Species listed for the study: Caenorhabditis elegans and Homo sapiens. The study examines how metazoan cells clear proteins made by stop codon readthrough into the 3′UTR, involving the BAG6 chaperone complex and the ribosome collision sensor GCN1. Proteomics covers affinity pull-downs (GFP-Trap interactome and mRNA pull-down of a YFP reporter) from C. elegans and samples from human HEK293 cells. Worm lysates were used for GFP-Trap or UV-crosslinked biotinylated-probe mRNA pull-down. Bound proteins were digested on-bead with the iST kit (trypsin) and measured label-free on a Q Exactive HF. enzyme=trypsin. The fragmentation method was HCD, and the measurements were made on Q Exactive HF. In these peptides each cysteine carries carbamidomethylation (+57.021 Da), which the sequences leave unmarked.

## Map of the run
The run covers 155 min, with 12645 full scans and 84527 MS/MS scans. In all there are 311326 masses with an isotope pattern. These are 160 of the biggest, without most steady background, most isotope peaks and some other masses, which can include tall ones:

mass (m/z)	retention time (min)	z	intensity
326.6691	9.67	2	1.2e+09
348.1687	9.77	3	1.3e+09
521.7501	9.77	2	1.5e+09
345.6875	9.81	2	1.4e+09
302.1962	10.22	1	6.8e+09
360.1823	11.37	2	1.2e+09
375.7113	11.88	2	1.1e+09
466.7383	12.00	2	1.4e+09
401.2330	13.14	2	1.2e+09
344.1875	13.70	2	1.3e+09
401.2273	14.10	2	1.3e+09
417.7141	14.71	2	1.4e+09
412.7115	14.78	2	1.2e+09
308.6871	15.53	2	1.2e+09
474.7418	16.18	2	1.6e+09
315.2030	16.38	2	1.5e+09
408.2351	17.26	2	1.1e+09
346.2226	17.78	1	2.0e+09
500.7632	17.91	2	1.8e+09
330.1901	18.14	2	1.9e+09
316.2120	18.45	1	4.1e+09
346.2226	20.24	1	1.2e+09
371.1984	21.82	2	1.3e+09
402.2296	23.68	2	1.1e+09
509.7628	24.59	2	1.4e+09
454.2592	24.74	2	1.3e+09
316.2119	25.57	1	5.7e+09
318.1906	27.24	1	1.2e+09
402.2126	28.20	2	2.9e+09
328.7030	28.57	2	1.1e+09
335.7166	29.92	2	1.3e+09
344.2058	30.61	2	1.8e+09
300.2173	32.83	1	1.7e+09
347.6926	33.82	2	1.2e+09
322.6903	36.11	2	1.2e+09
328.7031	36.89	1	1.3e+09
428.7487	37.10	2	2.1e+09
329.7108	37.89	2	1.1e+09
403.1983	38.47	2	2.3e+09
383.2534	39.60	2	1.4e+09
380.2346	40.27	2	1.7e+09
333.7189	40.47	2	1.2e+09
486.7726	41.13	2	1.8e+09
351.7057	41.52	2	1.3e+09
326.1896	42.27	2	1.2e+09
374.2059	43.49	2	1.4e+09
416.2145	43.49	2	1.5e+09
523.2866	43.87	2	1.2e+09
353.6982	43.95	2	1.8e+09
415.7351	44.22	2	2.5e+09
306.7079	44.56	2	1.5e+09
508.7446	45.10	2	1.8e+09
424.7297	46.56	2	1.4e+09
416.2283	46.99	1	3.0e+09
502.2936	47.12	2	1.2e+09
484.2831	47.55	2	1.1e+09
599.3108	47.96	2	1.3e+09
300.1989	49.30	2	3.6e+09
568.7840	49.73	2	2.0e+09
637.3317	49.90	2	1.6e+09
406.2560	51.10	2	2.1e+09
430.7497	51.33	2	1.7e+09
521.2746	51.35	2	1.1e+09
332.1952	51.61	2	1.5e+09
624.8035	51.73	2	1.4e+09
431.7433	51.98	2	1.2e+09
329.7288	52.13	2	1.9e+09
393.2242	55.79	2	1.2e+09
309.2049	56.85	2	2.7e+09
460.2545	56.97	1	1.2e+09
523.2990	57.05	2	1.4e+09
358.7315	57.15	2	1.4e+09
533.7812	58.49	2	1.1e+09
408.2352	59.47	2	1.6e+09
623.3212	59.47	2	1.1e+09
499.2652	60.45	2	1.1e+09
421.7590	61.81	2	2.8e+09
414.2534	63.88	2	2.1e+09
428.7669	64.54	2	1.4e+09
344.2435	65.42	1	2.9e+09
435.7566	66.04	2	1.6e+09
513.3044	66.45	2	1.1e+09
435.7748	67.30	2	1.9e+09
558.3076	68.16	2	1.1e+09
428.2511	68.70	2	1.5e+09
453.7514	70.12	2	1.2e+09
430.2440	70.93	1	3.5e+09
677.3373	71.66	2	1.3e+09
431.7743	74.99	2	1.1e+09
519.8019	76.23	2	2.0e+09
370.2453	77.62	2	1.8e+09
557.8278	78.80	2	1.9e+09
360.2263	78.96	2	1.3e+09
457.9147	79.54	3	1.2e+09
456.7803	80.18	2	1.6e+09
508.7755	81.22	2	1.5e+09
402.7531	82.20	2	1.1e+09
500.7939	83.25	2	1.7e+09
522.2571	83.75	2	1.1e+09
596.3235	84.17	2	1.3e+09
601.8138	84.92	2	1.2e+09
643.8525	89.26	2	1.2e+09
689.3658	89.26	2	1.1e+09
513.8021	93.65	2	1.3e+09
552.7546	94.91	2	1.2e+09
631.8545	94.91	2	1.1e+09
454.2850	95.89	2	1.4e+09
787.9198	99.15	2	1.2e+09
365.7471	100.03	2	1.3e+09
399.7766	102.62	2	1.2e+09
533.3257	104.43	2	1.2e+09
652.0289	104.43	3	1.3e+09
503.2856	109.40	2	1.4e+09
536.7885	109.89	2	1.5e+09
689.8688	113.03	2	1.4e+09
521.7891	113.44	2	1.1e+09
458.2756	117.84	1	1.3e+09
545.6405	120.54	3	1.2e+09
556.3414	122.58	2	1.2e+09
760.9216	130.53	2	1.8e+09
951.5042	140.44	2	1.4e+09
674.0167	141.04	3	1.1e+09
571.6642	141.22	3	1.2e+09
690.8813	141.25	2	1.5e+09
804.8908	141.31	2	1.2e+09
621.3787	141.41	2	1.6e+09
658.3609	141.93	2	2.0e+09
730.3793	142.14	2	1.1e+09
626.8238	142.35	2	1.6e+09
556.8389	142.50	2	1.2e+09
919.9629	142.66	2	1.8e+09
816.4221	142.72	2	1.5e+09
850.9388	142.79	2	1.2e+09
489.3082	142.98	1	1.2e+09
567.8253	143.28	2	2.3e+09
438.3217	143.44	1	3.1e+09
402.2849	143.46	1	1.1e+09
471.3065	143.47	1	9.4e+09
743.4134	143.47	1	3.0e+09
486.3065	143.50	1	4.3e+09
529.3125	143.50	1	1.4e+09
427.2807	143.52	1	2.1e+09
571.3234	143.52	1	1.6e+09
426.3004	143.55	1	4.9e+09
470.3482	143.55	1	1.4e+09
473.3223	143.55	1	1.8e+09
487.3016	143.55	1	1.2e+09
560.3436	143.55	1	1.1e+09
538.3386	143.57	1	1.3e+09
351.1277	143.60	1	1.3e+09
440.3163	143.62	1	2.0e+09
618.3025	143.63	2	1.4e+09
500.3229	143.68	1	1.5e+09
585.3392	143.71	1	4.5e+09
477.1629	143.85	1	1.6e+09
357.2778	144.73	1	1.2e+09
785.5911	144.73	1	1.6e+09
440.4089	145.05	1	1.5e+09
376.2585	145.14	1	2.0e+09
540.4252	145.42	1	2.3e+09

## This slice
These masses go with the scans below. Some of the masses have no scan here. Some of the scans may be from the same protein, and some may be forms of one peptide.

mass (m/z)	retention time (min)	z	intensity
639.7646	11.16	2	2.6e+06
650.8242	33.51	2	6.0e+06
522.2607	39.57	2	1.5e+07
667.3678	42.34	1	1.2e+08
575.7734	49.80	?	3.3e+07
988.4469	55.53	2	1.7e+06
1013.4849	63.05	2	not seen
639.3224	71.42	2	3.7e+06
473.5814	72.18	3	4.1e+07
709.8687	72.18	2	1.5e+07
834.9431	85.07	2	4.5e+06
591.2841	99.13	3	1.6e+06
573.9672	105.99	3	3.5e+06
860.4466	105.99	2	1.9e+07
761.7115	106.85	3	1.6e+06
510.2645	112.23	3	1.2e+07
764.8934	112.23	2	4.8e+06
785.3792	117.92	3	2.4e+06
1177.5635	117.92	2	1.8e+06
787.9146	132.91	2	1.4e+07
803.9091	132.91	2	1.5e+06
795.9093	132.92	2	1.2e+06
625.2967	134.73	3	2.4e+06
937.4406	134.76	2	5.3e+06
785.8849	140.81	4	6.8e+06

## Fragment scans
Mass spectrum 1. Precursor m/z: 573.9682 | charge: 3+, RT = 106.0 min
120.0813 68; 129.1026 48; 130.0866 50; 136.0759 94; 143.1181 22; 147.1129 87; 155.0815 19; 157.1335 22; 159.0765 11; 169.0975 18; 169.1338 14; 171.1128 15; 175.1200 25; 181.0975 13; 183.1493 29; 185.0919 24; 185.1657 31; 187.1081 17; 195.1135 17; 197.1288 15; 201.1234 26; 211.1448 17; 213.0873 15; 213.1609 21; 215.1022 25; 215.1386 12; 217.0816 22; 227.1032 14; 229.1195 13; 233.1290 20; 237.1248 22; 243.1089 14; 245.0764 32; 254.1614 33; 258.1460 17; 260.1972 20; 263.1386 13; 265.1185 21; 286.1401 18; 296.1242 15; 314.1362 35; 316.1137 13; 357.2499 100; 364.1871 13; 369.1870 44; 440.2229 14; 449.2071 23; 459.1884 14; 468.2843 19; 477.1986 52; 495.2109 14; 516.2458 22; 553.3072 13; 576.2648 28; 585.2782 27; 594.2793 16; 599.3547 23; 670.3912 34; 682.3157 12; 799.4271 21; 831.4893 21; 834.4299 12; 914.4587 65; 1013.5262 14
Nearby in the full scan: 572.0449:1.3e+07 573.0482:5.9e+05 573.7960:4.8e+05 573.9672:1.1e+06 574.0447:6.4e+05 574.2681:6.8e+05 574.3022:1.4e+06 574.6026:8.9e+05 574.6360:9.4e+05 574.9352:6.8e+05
Peak identities: y(1) = 147.1129 | y(2) = 260.1972 | y(3) = 357.2499 | y(5) = 599.3547 | y(6) = 670.3912 | y(7) = 799.4271 | y(8) = 914.4587 | y(9) = 1013.5262 | b(4) = 495.2109 | b(5) = 594.2793 | y(1)-H2O = 129.1026 | y(1)-NH3 = 130.0866 | y(4)-NH3 = 468.2843 | b(2)-H2O = 213.0873 | b(3)-H2O = 314.1362 | b(4)-H2O = 477.1986 | b(5)-H2O = 576.2648 | internal-PL-CO = 183.1493 | internal-VL-CO = 185.1657 | internal-VD-CO = 187.1081 | internal-PL = 211.1448 | internal-VL = 213.1609 | internal-VD = 215.1022 | internal-DE-CO = 217.0816 | internal-TY-CO = 237.1248 | internal-NQ = 243.1089 | internal-DE = 245.0764 | internal-YV = 263.1386 | internal-TY = 265.1185 | internal-DEA = 316.1137 | internal-TYV = 364.1871 | imm. Y = 136.0759
Leading candidate: ETTYVLVDEANQPLK
How sure: 99%
From: Aquaporin-9 (aqp-7, A0A6V7QYI0)

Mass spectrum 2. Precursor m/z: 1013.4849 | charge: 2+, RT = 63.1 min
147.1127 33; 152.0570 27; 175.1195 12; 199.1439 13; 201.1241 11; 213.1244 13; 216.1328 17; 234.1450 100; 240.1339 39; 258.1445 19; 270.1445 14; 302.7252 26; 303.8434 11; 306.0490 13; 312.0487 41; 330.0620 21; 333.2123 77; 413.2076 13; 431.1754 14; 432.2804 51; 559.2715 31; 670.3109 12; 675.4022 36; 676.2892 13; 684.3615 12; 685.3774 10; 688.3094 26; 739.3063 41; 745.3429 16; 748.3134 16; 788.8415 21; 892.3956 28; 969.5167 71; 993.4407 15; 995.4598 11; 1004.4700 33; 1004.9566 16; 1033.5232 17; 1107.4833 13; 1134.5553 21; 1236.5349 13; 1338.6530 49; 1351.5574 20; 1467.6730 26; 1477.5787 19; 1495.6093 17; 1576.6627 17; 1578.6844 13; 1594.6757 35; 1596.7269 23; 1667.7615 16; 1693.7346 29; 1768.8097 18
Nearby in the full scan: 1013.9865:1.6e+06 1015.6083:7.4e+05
Peak identities: y(1) = 147.1127 | y(2) = 234.1450 | y(3) = 333.2123 | y(4) = 432.2804 | y(7) = 675.4022 | y(10) = 1033.5232 | y(11) = 1134.5553 | y(13) = 1338.6530 | y(14) = 1467.6730 | y(15) = 1596.7269 | y(16) = 1667.7615 | y(17) = 1768.8097 | b(2) = 258.1445 | b(5) = 559.2715 | b(6) = 688.3094 | b(7) = 745.3429 | b(8) = 892.3956 | b(9) = 993.4407 | b(10) = 1107.4833 | b(11) = 1236.5349 | b(12) = 1351.5574 | b(12)^2 = 676.2892 | b(14) = 1495.6093 | b(14)^2 = 748.3134 | b(15) = 1594.6757 | b(16) = 1693.7346 | y(2)-H2O = 216.1328 | b(2)-H2O = 240.1339 | b(4)-NH3 = 413.2076 | b(6)-H2O = 670.3109 | b(14)-H2O = 1477.5787 | b(14)-H2O^2 = 739.3063 | b(15)-H2O = 1576.6627 | b(15)-H2O^2 = 788.8415 | p-H2O^2 = 1004.4700 | p-NH3^2 = 1004.9566 | internal-VV = 199.1439 | internal-ETAE = 431.1754
Leading candidate: KETAEEGFTNEDGSVVVSK
How sure: 99%
From: AO13 ankyrin (unc-44, Q17343)

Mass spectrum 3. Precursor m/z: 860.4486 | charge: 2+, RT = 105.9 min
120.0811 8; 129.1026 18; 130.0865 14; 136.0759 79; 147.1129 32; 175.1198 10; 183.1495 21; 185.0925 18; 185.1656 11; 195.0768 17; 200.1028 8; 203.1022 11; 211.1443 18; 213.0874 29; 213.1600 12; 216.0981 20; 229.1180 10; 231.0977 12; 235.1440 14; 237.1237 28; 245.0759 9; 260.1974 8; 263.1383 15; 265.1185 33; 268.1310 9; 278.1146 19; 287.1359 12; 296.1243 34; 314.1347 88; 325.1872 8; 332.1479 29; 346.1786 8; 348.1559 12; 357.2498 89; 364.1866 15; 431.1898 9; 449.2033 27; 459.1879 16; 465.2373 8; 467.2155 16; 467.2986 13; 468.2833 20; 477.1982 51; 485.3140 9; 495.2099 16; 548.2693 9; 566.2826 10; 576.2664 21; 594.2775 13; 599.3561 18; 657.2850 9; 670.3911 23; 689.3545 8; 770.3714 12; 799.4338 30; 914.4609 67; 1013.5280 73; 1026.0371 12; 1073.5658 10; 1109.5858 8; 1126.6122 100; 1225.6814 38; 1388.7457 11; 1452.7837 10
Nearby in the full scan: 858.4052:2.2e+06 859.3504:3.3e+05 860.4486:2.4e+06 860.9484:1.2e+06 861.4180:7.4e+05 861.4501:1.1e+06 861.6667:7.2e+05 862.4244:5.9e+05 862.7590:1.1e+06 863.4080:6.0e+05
Same neutral mass as scan 1, in a different charge state and at about the same time. Shared peaks include that scan's y(1), y(2), y(3), y(5), y(6), y(7), y(8) and y(9).
Peak identities: y(1) = 147.1129 | y(2) = 260.1974 | y(3) = 357.2498 | y(4) = 485.3140 | y(5) = 599.3561 | y(6) = 670.3911 | y(7) = 799.4338 | y(8) = 914.4609 | y(9) = 1013.5280 | y(10) = 1126.6122 | y(11) = 1225.6814 | y(12) = 1388.7457 | b(2) = 231.0977 | b(3) = 332.1479 | b(4) = 495.2099 | b(5) = 594.2775 | y(1)-H2O = 129.1026 | y(1)-NH3 = 130.0865 | y(4)-H2O = 467.2986 | y(4)-NH3 = 468.2833 | y(10)-NH3 = 1109.5858 | b(2)-H2O = 213.0874 | b(3)-H2O = 314.1347 | b(4)-H2O = 477.1982 | b(5)-H2O = 576.2664 | b(6)-H2O = 689.3545 | a(2) = 203.1022 | a(4) = 467.2155 | a(5) = 566.2826 | internal-PL-CO = 183.1495 | internal-VL-CO = 185.1656 | internal-PL = 211.1443 | internal-VL = 213.1600 | internal-YV-CO = 235.1440 | internal-TY-CO = 237.1237 | internal-DE = 245.0759 | internal-YV = 263.1383 | internal-TY = 265.1185 | internal-TYV-H2O = 346.1786 | internal-TYV = 364.1866 | internal-TTYV = 465.2373 | imm. Y = 136.0759
Leading candidate: ETTYVLVDEANQPLK
How sure: 99%
From: Aquaporin-9 (aqp-7, A0A6V7QYI0)

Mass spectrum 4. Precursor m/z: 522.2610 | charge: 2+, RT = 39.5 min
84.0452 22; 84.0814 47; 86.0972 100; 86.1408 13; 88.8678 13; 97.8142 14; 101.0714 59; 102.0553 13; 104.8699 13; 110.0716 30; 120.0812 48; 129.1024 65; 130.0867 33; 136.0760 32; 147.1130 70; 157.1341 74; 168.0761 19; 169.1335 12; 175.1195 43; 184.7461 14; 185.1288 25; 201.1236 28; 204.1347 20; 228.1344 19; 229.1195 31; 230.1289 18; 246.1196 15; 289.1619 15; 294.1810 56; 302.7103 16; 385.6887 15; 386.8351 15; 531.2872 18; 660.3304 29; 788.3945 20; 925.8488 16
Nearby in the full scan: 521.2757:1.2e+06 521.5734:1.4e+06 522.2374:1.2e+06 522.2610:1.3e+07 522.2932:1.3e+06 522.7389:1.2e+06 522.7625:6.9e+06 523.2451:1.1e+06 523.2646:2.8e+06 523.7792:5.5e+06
Peak identities: none made
Leading candidate: none found

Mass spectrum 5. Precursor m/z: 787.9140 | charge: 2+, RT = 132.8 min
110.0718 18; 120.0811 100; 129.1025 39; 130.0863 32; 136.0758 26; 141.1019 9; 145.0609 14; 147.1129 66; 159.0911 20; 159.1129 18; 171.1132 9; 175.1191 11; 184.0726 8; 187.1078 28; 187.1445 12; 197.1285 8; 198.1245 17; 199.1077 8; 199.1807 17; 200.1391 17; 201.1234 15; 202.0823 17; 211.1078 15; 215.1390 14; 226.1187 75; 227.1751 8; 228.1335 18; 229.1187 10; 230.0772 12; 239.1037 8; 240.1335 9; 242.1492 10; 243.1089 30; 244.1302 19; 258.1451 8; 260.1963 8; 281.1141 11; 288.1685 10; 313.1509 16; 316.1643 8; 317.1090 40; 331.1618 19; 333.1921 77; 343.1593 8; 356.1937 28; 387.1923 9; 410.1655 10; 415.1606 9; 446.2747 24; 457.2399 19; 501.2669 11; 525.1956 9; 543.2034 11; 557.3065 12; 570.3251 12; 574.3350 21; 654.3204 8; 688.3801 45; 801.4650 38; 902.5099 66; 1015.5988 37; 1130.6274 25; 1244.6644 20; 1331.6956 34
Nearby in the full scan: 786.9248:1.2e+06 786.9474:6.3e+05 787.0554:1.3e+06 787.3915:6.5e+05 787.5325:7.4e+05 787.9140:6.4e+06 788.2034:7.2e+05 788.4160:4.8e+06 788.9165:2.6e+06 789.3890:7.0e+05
Peak identities: y(1) = 147.1129 | y(2) = 333.1921 | y(3) = 446.2747 | y(4) = 574.3350 | y(5) = 688.3801 | y(6) = 801.4650 | y(7) = 902.5099 | y(8) = 1015.5988 | y(9) = 1130.6274 | y(10) = 1244.6644 | y(11) = 1331.6956 | b(2) = 145.0609 | b(3) = 244.1302 | b(4) = 331.1618 | y(1)-H2O = 129.1025 | y(1)-NH3 = 130.0863 | y(2)-NH3 = 316.1643 | y(4)-NH3 = 557.3065 | b(3)-H2O = 226.1187 | b(4)-H2O = 313.1509 | b(6)-NH3 = 543.2034 | internal-SV-CO = 159.1129 | internal-SN-H2O = 184.0726 | internal-SV = 187.1078 | internal-LT-CO = 187.1445 | internal-LT-H2O = 197.1285 | internal-LN-CO = 200.1391 | internal-DL-CO = 201.1234 | internal-SN = 202.0823 | internal-LT = 215.1390 | internal-LN = 228.1335 | internal-DL = 229.1187 | internal-ND = 230.0772 | internal-QL = 242.1492 | internal-NQ = 243.1089 | internal-SND = 317.1090 | internal-NDL = 343.1593 | internal-LNQ = 356.1937 | internal-TLNQ = 457.2399 | imm. W = 159.0911
Leading candidate: GSVSNDLTLNQLWK
How sure: 99%
From: Sidoreflexin (sfxn-1.5, Q22161)

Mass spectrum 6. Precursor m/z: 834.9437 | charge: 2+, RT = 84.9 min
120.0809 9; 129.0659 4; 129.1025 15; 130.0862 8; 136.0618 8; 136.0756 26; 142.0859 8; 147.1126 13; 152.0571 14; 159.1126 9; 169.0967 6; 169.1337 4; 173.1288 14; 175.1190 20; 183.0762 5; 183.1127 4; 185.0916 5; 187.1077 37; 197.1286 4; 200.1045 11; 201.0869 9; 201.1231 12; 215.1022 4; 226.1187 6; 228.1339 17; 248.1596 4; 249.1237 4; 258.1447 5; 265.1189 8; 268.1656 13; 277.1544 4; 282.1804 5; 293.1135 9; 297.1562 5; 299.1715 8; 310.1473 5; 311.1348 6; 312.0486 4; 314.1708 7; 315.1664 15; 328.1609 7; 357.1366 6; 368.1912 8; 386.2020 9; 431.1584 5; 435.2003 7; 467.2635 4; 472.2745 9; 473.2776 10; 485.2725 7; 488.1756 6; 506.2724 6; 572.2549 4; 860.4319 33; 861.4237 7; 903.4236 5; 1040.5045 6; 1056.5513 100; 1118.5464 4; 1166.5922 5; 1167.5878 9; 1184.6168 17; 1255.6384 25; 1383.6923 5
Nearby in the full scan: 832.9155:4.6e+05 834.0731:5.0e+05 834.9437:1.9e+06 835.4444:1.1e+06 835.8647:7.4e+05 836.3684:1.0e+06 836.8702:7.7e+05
Peak identities: y(1) = 175.1190 | y(4) = 506.2724 | y(7) = 860.4319 | y(9) = 1056.5513 | y(10) = 1184.6168 | y(11) = 1255.6384 | y(12) = 1383.6923 | b(2) = 187.1077 | b(5) = 485.2725 | y(10)-H2O = 1166.5922 | y(10)-NH3 = 1167.5878 | b(2)-H2O = 169.0967 | b(3)-H2O = 268.1656 | b(5)-H2O = 467.2635 | a(2) = 159.1126 | internal-PV-CO = 169.1337 | internal-VT-CO = 173.1288 | internal-VT-H2O = 183.1127 | internal-PV = 197.1286 | internal-QA = 200.1045 | internal-VT = 201.1231 | internal-QP = 226.1187 | internal-VQ = 228.1339 | internal-AQP = 297.1562 | internal-VQA = 299.1715 | internal-SVQ = 315.1664 | internal-QAQ = 328.1609 | internal-SVQA = 386.2020
Leading candidate: VSVQAQPVPQEMVTR
How sure: 99%
From: AO13 ankyrin (unc-44, Q17343)

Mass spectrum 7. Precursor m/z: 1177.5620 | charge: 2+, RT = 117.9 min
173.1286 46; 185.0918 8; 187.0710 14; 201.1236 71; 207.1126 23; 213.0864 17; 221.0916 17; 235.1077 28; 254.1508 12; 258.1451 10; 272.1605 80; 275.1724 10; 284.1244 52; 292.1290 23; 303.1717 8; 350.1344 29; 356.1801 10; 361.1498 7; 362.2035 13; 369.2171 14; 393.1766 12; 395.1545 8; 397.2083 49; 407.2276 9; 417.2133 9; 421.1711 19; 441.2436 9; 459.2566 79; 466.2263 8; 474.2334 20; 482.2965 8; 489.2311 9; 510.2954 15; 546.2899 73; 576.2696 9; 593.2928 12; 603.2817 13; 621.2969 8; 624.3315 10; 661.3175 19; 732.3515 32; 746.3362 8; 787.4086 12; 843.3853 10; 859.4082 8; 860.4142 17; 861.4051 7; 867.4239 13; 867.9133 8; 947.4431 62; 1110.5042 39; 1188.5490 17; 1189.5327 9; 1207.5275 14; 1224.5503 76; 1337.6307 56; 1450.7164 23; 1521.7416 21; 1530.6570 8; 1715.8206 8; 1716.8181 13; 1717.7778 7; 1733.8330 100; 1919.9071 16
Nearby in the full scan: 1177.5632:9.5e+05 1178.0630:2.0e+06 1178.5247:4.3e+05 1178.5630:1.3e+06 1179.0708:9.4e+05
Peak identities: y(2) = 275.1724 | y(3) = 362.2035 | y(4) = 459.2566 | y(5) = 546.2899 | y(6) = 661.3175 | y(7) = 732.3515 | y(8) = 860.4142 | y(9) = 947.4431 | y(10) = 1110.5042 | y(11) = 1224.5503 | y(12) = 1337.6307 | y(13) = 1450.7164 | y(14) = 1521.7416 | y(16) = 1733.8330 | y(16)^2 = 867.4239 | y(18) = 1919.9071 | b(2) = 201.1236 | b(3) = 272.1605 | b(6) = 621.2969 | y(2)-NH3 = 258.1451 | y(4)-H2O = 441.2436 | y(8)-NH3 = 843.3853 | y(11)-NH3 = 1207.5275 | y(16)-H2O = 1715.8206 | y(16)-NH3 = 1716.8181 | b(3)-H2O = 254.1508 | b(4)-H2O = 417.2133 | b(5)-H2O = 474.2334 | b(6)-H2O = 603.2817 | a(2) = 173.1286 | a(6) = 593.2928 | internal-SP = 185.0918 | internal-GE = 187.0710 | internal-AY-CO = 207.1126 | internal-PD = 213.0864 | internal-YG = 221.0916 | internal-AY = 235.1077 | internal-GEP = 284.1244 | internal-AYG = 292.1290 | internal-YGE = 350.1344 | internal-PDAL = 397.2083 | internal-AYGE = 421.1711 | internal-PDALI = 510.2954 | internal-PDALIN = 624.3315
Leading candidate: SIAYGEPDALINYSQADSPSQK
How sure: 99%
From: AO13 ankyrin (unc-44, Q17343)

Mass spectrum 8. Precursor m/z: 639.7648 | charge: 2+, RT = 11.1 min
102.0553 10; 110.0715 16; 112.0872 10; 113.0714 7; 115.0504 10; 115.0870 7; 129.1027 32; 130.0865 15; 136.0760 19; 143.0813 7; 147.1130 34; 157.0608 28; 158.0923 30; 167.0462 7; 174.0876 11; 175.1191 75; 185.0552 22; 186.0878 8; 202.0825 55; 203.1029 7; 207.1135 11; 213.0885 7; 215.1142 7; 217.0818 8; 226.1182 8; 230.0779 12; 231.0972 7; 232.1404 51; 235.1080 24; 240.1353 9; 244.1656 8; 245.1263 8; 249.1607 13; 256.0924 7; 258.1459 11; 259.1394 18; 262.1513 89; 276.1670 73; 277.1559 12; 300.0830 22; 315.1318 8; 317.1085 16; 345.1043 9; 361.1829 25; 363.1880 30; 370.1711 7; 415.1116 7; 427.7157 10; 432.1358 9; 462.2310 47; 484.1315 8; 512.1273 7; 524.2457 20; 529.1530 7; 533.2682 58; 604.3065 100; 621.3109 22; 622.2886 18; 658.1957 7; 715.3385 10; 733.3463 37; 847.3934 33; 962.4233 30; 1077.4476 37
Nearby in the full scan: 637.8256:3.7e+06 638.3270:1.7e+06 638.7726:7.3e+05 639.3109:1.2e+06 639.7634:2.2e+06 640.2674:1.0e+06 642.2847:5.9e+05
Peak identities: y(1) = 175.1191 | y(2) = 232.1404 | y(3) = 361.1829 | y(4) = 462.2310 | y(5) = 533.2682 | y(6) = 604.3065 | y(7) = 733.3463 | y(8) = 847.3934 | y(9) = 962.4233 | y(10) = 1077.4476 | b(2) = 202.0825 | b(3) = 317.1085 | b(4) = 432.1358 | y(1)-NH3 = 158.0923 | y(2)-NH3 = 215.1142 | y(7)-H2O = 715.3385 | b(2)-NH3 = 185.0552 | b(3)-NH3 = 300.0830 | b(4)-NH3 = 415.1116 | b(5)-NH3 = 529.1530 | b(6)-NH3 = 658.1957 | a(2) = 174.0876 | internal-AA-CO = 115.0870 | internal-AA = 143.0813 | internal-TE-CO = 203.1029 | internal-TE-H2O = 213.0885 | internal-ND = 230.0779 | internal-TE = 231.0972 | internal-NEA = 315.1318 | internal-NDD = 345.1043 | imm. E = 102.0553 | imm. R-NH3 = 112.0872
Leading candidate: SNDDNEAATEGR
How sure: 99%
From: AO13 ankyrin (unc-44, Q17343)

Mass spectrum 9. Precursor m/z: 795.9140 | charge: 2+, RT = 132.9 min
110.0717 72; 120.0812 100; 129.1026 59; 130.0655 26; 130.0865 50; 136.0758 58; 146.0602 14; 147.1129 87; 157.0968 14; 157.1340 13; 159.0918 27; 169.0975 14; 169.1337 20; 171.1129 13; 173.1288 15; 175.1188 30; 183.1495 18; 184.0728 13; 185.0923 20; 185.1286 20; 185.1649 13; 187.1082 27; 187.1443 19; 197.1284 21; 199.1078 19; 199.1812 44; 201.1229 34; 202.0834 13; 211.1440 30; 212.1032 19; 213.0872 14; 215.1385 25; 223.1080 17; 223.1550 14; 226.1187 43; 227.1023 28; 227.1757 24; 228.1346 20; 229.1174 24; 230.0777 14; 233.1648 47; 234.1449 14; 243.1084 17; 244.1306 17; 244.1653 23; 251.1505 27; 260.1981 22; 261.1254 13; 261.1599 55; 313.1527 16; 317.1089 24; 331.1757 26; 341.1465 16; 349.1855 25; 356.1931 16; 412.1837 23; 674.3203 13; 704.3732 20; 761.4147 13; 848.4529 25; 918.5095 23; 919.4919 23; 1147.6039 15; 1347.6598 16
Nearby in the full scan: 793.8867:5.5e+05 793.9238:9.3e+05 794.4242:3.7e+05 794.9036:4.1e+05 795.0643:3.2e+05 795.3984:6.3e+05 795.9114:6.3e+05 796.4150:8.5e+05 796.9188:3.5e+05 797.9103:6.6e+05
Peak identities: y(1) = 147.1129 | y(2) = 349.1855 | y(5) = 704.3732 | y(7) = 918.5095 | b(3) = 244.1306 | y(1)-H2O = 129.1026 | y(1)-NH3 = 130.0865 | y(2)-H2O = 331.1757 | b(3)-H2O = 226.1187 | b(4)-H2O = 313.1527 | imm. W = 159.0918
Leading candidate: GSVSNDLTLNQLW[+15.9949]K
How sure: 40%
From: Sidoreflexin (sfxn-1.5, Q22161), if the peptide is right

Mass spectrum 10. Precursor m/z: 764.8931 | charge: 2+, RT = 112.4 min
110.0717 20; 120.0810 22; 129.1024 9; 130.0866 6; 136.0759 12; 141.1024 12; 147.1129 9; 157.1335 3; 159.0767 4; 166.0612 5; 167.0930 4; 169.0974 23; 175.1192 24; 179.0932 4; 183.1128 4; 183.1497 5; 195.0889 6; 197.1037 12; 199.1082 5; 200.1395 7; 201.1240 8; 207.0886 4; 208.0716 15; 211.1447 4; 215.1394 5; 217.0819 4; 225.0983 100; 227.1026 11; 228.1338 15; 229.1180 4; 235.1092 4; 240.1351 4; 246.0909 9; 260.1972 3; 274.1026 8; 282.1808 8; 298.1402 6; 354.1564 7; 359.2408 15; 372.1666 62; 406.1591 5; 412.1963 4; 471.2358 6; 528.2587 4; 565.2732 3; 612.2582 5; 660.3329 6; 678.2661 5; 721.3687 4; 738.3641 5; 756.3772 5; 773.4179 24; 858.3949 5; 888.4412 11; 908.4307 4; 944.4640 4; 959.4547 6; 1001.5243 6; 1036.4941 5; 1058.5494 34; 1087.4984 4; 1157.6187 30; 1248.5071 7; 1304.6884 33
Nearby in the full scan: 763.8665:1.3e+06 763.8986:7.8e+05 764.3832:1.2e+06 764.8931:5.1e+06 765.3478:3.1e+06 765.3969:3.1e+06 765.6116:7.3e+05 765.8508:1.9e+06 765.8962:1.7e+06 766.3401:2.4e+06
Peak identities: y(1) = 175.1192 | y(3) = 359.2408 | y(6) = 660.3329 | y(7) = 773.4179 | y(8) = 888.4412 | y(9) = 1001.5243 | y(10) = 1058.5494 | y(11) = 1157.6187 | y(12) = 1304.6884 | b(2) = 225.0983 | b(3) = 372.1666 | b(4) = 471.2358 | b(5) = 528.2587 | b(2)-H2O = 207.0886 | b(3)-H2O = 354.1564 | b(7)-H2O = 738.3641 | a(2) = 197.1037 | internal-LD-CO = 201.1240 | internal-LD = 229.1180 | imm. H = 110.0717 | imm. F = 120.0810
Leading candidate: SHFVGLDIGEDAIR
How sure: 99%
From: Methyltransferase domain-containing protein (rips-1, O01593)

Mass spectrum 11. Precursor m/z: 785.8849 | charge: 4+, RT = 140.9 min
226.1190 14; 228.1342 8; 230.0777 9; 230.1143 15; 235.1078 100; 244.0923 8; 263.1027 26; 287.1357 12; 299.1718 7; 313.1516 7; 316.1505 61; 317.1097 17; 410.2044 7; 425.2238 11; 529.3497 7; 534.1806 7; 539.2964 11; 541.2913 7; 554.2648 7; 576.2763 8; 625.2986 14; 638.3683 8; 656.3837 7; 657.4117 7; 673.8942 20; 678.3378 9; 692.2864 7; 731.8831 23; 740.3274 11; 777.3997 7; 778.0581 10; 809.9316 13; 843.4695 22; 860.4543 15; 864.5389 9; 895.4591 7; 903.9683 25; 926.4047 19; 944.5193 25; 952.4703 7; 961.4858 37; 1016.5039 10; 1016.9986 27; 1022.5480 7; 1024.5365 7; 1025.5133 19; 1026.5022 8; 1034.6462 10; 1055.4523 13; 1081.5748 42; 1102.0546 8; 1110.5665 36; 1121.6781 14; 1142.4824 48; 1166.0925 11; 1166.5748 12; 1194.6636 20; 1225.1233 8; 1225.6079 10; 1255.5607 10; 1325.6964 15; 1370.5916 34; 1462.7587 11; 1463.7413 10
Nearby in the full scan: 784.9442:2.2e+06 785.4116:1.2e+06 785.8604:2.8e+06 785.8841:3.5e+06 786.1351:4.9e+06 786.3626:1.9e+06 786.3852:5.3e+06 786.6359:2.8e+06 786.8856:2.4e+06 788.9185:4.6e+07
Peak identities: y(4) = 529.3497 | y(5) = 657.4117 | y(7) = 843.4695 | y(8) = 944.5193 | y(9) = 1081.5748 | y(9)^2 = 541.2913 | y(10) = 1194.6636 | y(11) = 1325.6964 | y(12) = 1462.7587 | y(12)^2 = 731.8831 | y(14)^2 = 809.9316 | y(15)^2 = 860.4543 | y(16)^2 = 903.9683 | y(17)^2 = 961.4858 | y(18)^2 = 1025.5133 | y(20)^2 = 1110.5665 | y(22)^2 = 1225.1233 | b(2) = 263.1027 | b(6) = 692.2864 | y(16)-NH3^2 = 895.4591 | y(17)-H2O^2 = 952.4703 | y(18)-H2O^2 = 1016.5039 | y(18)-NH3^2 = 1016.9986 | y(20)-NH3^2 = 1102.0546 | y(21)-NH3^2 = 1166.0925 | a(2) = 235.1078 | internal-NL = 228.1342 | internal-DN = 230.0777 | internal-TQ = 230.1143 | internal-QD = 244.0923 | internal-TQG = 287.1357 | internal-QGL = 299.1718 | internal-SDN = 317.1097
Leading candidate: DFSDNLTQGLQDSTGVHMIHTGEQLLQR
How sure: 99%
From: AO13 ankyrin (unc-44, Q17343)

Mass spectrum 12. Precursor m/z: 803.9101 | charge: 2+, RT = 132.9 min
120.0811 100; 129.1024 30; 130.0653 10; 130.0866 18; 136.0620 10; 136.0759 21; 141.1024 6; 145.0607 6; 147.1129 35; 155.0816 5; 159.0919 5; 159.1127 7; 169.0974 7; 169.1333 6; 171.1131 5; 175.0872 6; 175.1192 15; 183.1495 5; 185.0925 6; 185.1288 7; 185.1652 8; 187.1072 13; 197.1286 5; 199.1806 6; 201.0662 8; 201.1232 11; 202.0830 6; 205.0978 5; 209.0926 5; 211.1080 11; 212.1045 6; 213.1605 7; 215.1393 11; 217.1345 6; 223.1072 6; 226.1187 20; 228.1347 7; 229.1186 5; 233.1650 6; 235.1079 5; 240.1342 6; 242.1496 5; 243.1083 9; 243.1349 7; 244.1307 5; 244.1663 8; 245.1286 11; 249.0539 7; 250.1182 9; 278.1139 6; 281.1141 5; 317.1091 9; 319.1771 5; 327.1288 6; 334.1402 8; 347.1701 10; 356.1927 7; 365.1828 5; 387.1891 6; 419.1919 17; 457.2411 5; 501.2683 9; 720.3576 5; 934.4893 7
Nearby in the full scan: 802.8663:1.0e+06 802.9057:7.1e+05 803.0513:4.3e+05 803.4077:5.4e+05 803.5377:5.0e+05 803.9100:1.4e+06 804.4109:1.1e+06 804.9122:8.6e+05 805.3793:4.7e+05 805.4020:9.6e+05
Peak identities: y(1) = 147.1129 | y(2) = 365.1828 | y(5) = 720.3576 | y(7) = 934.4893 | b(2) = 145.0607 | b(3) = 244.1307 | y(1)-H2O = 129.1024 | y(1)-NH3 = 130.0866 | y(2)-H2O = 347.1701 | b(3)-H2O = 226.1187 | imm. W = 159.0919
Leading candidate: GSVSNDLTLNQLW[+31.9898]K
How sure: 40%
From: Sidoreflexin (sfxn-1.5, Q22161), if the peptide is right

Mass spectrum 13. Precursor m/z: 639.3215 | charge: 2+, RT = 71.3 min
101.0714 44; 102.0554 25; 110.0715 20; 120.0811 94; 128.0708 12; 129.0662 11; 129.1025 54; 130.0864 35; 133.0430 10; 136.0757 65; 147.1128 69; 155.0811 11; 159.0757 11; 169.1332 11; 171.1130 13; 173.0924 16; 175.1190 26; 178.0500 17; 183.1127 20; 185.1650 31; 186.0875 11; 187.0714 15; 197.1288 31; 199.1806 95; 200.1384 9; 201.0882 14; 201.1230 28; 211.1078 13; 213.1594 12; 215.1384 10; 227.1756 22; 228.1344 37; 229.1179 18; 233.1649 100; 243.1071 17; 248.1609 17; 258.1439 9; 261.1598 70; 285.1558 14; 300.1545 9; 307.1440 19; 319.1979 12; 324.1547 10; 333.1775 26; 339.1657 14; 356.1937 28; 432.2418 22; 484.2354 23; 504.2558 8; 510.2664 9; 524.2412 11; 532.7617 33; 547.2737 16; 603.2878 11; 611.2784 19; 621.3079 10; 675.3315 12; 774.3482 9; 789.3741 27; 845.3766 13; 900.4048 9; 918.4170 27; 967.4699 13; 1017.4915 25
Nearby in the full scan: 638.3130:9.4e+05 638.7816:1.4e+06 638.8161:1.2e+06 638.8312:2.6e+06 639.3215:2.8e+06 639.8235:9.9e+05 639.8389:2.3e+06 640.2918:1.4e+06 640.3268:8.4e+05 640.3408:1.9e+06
Peak identities: y(1) = 147.1128 | y(3) = 333.1775 | y(4) = 432.2418 | y(5) = 547.2737 | y(7) = 675.3315 | y(8) = 789.3741 | y(9) = 918.4170 | y(10) = 1017.4915 | b(2) = 261.1598 | y(1)-H2O = 129.1025 | y(1)-NH3 = 130.0864 | y(2)-H2O = 258.1439 | y(9)-H2O = 900.4048 | a(2) = 233.1649 | internal-NGA = 243.1071 | imm. E = 102.0554 | imm. F = 120.0811
Leading candidate: FLVENGADVGEK
How sure: 99%
From: AO13 ankyrin (unc-44, Q17343)

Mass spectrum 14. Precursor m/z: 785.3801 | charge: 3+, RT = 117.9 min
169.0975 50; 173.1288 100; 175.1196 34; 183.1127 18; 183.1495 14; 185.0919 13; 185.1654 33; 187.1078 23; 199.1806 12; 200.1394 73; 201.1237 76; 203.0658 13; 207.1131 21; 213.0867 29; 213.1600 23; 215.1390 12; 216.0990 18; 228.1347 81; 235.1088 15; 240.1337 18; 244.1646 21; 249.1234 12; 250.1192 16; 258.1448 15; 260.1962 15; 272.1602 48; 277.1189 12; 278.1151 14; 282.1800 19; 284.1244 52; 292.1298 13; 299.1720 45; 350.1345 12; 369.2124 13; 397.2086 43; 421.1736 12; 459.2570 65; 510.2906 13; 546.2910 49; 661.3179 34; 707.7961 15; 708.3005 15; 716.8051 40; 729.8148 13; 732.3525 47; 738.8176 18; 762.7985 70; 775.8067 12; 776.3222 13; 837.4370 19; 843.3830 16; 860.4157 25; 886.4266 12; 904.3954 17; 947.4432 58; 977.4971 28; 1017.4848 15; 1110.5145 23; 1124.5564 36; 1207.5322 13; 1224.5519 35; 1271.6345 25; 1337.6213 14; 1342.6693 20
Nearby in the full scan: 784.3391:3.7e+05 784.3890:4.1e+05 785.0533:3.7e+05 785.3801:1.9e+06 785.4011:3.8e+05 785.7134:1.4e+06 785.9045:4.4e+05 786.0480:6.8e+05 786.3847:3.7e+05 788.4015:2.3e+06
Same neutral mass as scan 7, in a different charge state and at about the same time. Recurring here: scan 7's y(5), y(6), y(7), y(8), y(9), y(10), y(11) and y(12).
Peak identities: y(4) = 459.2570 | y(5) = 546.2910 | y(6) = 661.3179 | y(7) = 732.3525 | y(8) = 860.4157 | y(9) = 947.4432 | y(10) = 1110.5145 | y(11) = 1224.5519 | y(12) = 1337.6213 | b(2) = 201.1237 | b(3) = 272.1602 | b(9) = 904.3954 | b(10) = 1017.4848 | y(2)-NH3 = 258.1448 | y(8)-NH3 = 843.3830 | y(11)-NH3 = 1207.5322 | b(2)-H2O = 183.1127 | a(2) = 173.1288 | a(3) = 244.1646 | internal-GEP = 284.1244 | internal-AYG = 292.1298 | internal-YGE = 350.1345 | internal-PDAL = 397.2086 | internal-AYGE = 421.1736 | internal-PDALI = 510.2906
Leading candidate: SIAYGEPDALINYSQADSPSQK
How sure: 99%
From: AO13 ankyrin (unc-44, Q17343)
Another precursor seems to contribute: NIAFFSTNAVEGTAK (2+, m/z 785.40): b(2) = 228.1347 | b(3) = 299.1720 | y(10) = 977.4971 | y(11) = 1124.5564 | y(12) = 1271.6345 | y(13) = 1342.6693

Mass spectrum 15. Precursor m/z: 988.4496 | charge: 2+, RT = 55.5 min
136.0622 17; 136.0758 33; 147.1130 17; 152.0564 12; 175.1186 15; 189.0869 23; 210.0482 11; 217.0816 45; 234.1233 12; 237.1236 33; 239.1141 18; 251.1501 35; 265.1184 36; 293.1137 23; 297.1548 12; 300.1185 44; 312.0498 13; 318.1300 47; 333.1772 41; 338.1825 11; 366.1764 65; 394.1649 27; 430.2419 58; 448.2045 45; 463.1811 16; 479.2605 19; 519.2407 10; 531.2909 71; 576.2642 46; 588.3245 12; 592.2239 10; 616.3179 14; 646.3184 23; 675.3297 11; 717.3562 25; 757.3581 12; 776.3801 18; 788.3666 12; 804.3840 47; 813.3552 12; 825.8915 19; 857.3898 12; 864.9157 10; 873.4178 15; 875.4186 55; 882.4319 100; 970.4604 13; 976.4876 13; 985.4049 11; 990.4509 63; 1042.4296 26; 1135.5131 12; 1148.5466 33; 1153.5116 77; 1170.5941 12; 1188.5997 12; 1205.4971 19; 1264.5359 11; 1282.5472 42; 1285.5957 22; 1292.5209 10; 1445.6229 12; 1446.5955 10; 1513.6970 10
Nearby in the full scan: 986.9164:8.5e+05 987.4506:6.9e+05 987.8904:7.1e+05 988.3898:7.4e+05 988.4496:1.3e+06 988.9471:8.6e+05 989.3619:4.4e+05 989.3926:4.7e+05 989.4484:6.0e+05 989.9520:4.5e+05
Peak identities: y(1) = 175.1186 | y(7) = 616.3179 | a(2) = 217.0816
Leading candidate: DEAAAGSQDSLLDSGGGGRGR
How sure: 20%
Alternative assignments: ESGEAFSQFTSEKEQDR selected as M+1 (20%)
Another sequence also explains some of the peaks.

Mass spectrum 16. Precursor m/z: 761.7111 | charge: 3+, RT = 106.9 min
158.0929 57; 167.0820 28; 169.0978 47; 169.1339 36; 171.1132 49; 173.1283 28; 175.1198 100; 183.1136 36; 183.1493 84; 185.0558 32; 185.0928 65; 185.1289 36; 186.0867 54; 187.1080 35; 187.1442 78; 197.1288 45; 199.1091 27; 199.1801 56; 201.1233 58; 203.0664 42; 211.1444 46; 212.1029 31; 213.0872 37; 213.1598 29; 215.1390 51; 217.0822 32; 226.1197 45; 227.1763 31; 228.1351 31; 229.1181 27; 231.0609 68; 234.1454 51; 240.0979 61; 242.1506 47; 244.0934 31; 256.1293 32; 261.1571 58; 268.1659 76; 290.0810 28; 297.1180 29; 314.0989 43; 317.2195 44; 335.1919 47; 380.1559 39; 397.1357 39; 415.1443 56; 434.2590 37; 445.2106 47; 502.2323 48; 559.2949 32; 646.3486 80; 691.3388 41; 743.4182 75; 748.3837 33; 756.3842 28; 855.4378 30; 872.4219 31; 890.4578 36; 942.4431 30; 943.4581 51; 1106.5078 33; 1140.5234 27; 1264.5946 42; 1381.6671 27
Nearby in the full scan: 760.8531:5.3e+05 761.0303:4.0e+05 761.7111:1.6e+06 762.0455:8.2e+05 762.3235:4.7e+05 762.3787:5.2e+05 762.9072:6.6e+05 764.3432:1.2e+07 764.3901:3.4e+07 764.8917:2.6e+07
Peak identities: y(2) = 234.1454 | y(3) = 335.1919 | y(4) = 434.2590 | y(6) = 646.3486 | y(10) = 1140.5234 | y(12) = 1381.6671 | y(12)^2 = 691.3388 | y(16)^2 = 890.4578 | b(2) = 231.0609 | b(3)-H2O = 314.0989 | b(4)-H2O = 415.1443 | a(2) = 203.0664
Leading candidate: DDTTAATLLLQNEHNPDVTSK
How sure: 90%
From: AO13 ankyrin (unc-44, Q17343)

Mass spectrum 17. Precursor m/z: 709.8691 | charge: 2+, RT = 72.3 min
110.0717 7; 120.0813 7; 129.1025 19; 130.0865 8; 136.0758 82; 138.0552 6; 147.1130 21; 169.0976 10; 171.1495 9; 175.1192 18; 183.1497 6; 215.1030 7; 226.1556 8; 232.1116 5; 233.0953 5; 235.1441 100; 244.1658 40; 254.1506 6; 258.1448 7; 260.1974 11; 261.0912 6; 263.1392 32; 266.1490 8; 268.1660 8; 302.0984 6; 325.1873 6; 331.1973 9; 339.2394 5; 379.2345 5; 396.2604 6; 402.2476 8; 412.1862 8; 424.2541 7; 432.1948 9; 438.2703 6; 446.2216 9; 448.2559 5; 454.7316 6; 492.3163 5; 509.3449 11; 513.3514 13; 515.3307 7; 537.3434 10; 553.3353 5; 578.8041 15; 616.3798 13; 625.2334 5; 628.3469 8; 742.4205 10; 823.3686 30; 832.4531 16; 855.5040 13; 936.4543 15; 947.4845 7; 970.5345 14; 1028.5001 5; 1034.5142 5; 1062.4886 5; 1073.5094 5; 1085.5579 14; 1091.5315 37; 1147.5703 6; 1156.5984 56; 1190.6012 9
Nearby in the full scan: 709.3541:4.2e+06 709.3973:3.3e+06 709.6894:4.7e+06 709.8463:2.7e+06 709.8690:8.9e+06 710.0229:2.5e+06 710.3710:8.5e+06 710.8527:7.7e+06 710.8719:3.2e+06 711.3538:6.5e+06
Peak identities: y(1) = 147.1130 | y(2) = 244.1658 | y(4) = 513.3514 | y(6) = 742.4205 | y(7) = 855.5040 | y(8) = 970.5345 | y(9) = 1085.5579 | y(10) = 1156.5984 | y(10)^2 = 578.8041 | b(2) = 263.1392 | b(9) = 1062.4886 | y(1)-H2O = 129.1025 | y(1)-NH3 = 130.0865 | y(2)-H2O = 226.1556 | y(3)-H2O = 339.2394 | a(2) = 235.1441 | internal-ADD = 302.0984 | imm. Y = 136.0758
Leading candidate: YVADDLNDRLPK
How sure: 99%
From: UDP-glucuronosyltransferase (ugt-62, Q21603)

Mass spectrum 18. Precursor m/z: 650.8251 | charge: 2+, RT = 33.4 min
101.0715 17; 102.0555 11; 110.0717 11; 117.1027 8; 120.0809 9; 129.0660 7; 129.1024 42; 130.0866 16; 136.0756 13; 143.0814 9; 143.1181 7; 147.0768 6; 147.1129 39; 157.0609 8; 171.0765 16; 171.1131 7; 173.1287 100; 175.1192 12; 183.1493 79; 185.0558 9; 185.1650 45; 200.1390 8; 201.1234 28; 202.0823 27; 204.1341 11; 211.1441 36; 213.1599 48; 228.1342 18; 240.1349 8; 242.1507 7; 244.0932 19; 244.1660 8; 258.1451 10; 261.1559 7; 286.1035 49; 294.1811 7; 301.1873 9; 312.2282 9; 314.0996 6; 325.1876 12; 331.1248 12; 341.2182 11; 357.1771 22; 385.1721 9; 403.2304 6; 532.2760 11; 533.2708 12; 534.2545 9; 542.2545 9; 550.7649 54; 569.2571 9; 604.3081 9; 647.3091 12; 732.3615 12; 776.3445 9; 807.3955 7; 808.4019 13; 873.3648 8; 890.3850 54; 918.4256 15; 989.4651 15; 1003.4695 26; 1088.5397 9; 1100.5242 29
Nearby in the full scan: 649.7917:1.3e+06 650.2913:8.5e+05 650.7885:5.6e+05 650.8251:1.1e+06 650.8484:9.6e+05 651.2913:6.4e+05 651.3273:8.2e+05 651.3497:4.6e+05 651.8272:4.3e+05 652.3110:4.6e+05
Peak identities: y(1) = 147.1129 | y(3) = 403.2304 | y(4) = 532.2760 | y(6) = 776.3445 | y(7) = 890.3850 | y(8) = 1003.4695 | y(9) = 1100.5242 | y(9)^2 = 550.7649 | b(2) = 201.1234 | y(1)-H2O = 129.1024 | y(1)-NH3 = 130.0866 | y(2)-NH3 = 258.1451 | y(7)-NH3 = 873.3648 | y(9)-NH3^2 = 542.2545 | a(2) = 173.1287 | internal-PLN = 325.1876 | internal-LNE = 357.1771 | internal-PLNED = 569.2571 | imm. Q = 101.0715 | imm. E = 102.0555
Leading candidate: TVPLNEDEQQK
How sure: 99%
From: AO13 ankyrin (unc-44, Q17343)

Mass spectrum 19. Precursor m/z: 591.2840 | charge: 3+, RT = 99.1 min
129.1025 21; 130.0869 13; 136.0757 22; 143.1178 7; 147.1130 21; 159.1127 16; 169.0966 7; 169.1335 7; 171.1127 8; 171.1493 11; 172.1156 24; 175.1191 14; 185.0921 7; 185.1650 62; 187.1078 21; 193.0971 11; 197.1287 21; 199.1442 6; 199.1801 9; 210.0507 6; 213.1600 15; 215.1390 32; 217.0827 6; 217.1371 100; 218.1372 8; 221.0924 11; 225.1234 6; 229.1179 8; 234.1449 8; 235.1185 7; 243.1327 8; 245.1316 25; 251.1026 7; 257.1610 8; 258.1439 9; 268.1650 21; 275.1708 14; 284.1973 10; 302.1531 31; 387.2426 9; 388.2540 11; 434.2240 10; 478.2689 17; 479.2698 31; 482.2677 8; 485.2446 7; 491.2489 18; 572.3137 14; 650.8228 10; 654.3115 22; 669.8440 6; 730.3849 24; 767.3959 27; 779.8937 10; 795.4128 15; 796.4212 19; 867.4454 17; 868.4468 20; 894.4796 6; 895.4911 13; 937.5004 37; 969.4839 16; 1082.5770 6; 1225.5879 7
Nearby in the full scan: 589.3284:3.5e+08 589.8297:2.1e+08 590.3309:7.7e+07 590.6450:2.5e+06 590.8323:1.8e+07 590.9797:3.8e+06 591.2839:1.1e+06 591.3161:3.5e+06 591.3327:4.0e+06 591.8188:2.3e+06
Peak identities: y(1) = 147.1130 | y(3) = 275.1708 | y(4) = 388.2540 | y(9) = 969.4839 | y(9)^2 = 485.2446 | y(12)^2 = 650.8228 | b(2) = 243.1327 | y(1)-H2O = 129.1025 | y(1)-NH3 = 130.0869 | y(3)-H2O = 257.1610 | y(3)-NH3 = 258.1439 | b(2)-H2O = 225.1234 | a(2) = 215.1390
Leading candidate: ELNDPSFPHTMDIGAK
How sure: 90%
From: a variant or close relative of UDP-glucuronosyltransferase (ugt-62, Q21603)

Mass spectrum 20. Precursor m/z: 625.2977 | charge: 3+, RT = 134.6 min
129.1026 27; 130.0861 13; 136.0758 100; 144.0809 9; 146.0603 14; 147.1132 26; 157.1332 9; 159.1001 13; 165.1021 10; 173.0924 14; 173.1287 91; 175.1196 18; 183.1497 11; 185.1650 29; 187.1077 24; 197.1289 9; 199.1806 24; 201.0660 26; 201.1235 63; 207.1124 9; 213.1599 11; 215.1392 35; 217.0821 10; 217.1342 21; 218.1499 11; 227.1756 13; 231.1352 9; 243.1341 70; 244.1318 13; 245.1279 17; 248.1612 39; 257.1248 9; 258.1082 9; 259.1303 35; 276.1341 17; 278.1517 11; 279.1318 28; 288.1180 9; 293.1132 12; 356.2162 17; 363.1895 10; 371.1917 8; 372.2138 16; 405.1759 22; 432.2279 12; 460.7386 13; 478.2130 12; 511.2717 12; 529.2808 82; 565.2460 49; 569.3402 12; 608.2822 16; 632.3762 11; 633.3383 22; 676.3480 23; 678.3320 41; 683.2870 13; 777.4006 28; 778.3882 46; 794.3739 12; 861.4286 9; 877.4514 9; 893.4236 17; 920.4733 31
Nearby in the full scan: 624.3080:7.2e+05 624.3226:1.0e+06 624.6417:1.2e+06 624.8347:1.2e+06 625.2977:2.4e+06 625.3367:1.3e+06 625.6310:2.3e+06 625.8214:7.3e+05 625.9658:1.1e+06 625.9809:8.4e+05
Peak identities: y(1) = 147.1132 | y(2) = 248.1612 | y(3) = 363.1895 | y(4) = 478.2130 | y(5) = 565.2460 | y(6) = 678.3320 | y(7) = 777.4006 | b(2) = 276.1341 | b(3) = 405.1759 | y(1)-H2O = 129.1026 | y(1)-NH3 = 130.0861 | y(2)-NH3 = 231.1352 | y(3)-H2O^2 = 173.0924 | internal-SEA = 288.1180 | internal-QEI = 371.1917 | imm. Y = 136.0758
Leading candidate: FQEISEAYEVLSDDTK
How sure: 99%
From: DnaJ homolog dnj-10 (dnj-10, Q8TA83)

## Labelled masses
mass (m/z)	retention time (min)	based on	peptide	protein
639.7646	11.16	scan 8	SNDDNEAATEGR	unc-44
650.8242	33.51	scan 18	TVPLNEDEQQK	unc-44
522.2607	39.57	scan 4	unknown	-
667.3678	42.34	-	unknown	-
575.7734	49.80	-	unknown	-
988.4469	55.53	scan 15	DEAAAGSQDSLLDSGGGGRGR (only a guess)	-
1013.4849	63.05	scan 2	KETAEEGFTNEDGSVVVSK	unc-44
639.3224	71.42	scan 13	FLVENGADVGEK	unc-44
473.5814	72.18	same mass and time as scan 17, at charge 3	YVADDLNDRLPK	ugt-62
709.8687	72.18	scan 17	YVADDLNDRLPK	ugt-62
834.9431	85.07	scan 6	VSVQAQPVPQEMVTR	unc-44
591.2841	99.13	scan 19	ELNDPSFPHTMDIGAK	a variant or close relative of ugt-62
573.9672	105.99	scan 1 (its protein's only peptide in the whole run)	ETTYVLVDEANQPLK	aqp-7 (rests on one peptide)
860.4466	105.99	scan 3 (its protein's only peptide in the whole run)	ETTYVLVDEANQPLK	aqp-7 (rests on one peptide)
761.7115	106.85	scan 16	DDTTAATLLLQNEHNPDVTSK	unc-44
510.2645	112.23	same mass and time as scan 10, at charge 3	SHFVGLDIGEDAIR	rips-1
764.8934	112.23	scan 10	SHFVGLDIGEDAIR	rips-1
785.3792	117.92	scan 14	SIAYGEPDALINYSQADSPSQK	unc-44
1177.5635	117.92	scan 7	SIAYGEPDALINYSQADSPSQK	unc-44
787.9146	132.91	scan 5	GSVSNDLTLNQLWK	sfxn-1.5
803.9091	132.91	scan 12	GSVSNDLTLNQLW[+31.9898]K (only a guess)	sfxn-1.5, if the peptide is right
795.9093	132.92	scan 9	GSVSNDLTLNQLW[+15.9949]K (only a guess)	sfxn-1.5, if the peptide is right
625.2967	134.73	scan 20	FQEISEAYEVLSDDTK	dnj-10
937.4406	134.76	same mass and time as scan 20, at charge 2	FQEISEAYEVLSDDTK	dnj-10
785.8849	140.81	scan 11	DFSDNLTQGLQDSTGVHMIHTGEQLLQR	unc-44

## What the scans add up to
- Scans 2, 6, 7, 8, 11, 13, 14, 16 and 18: 8 peptides of AO13 ankyrin (unc-44, Q17343). These scans cover residues 205-225, 740-751, 860-887, 1203-1217, 1432-1443, 1579-1600, 1715-1725 and 1830-1848 of its 6994 residues.
- Scans 17 and 19: 2 peptides of UDP-glucuronosyltransferase (ugt-62, Q21603) or of its close relatives.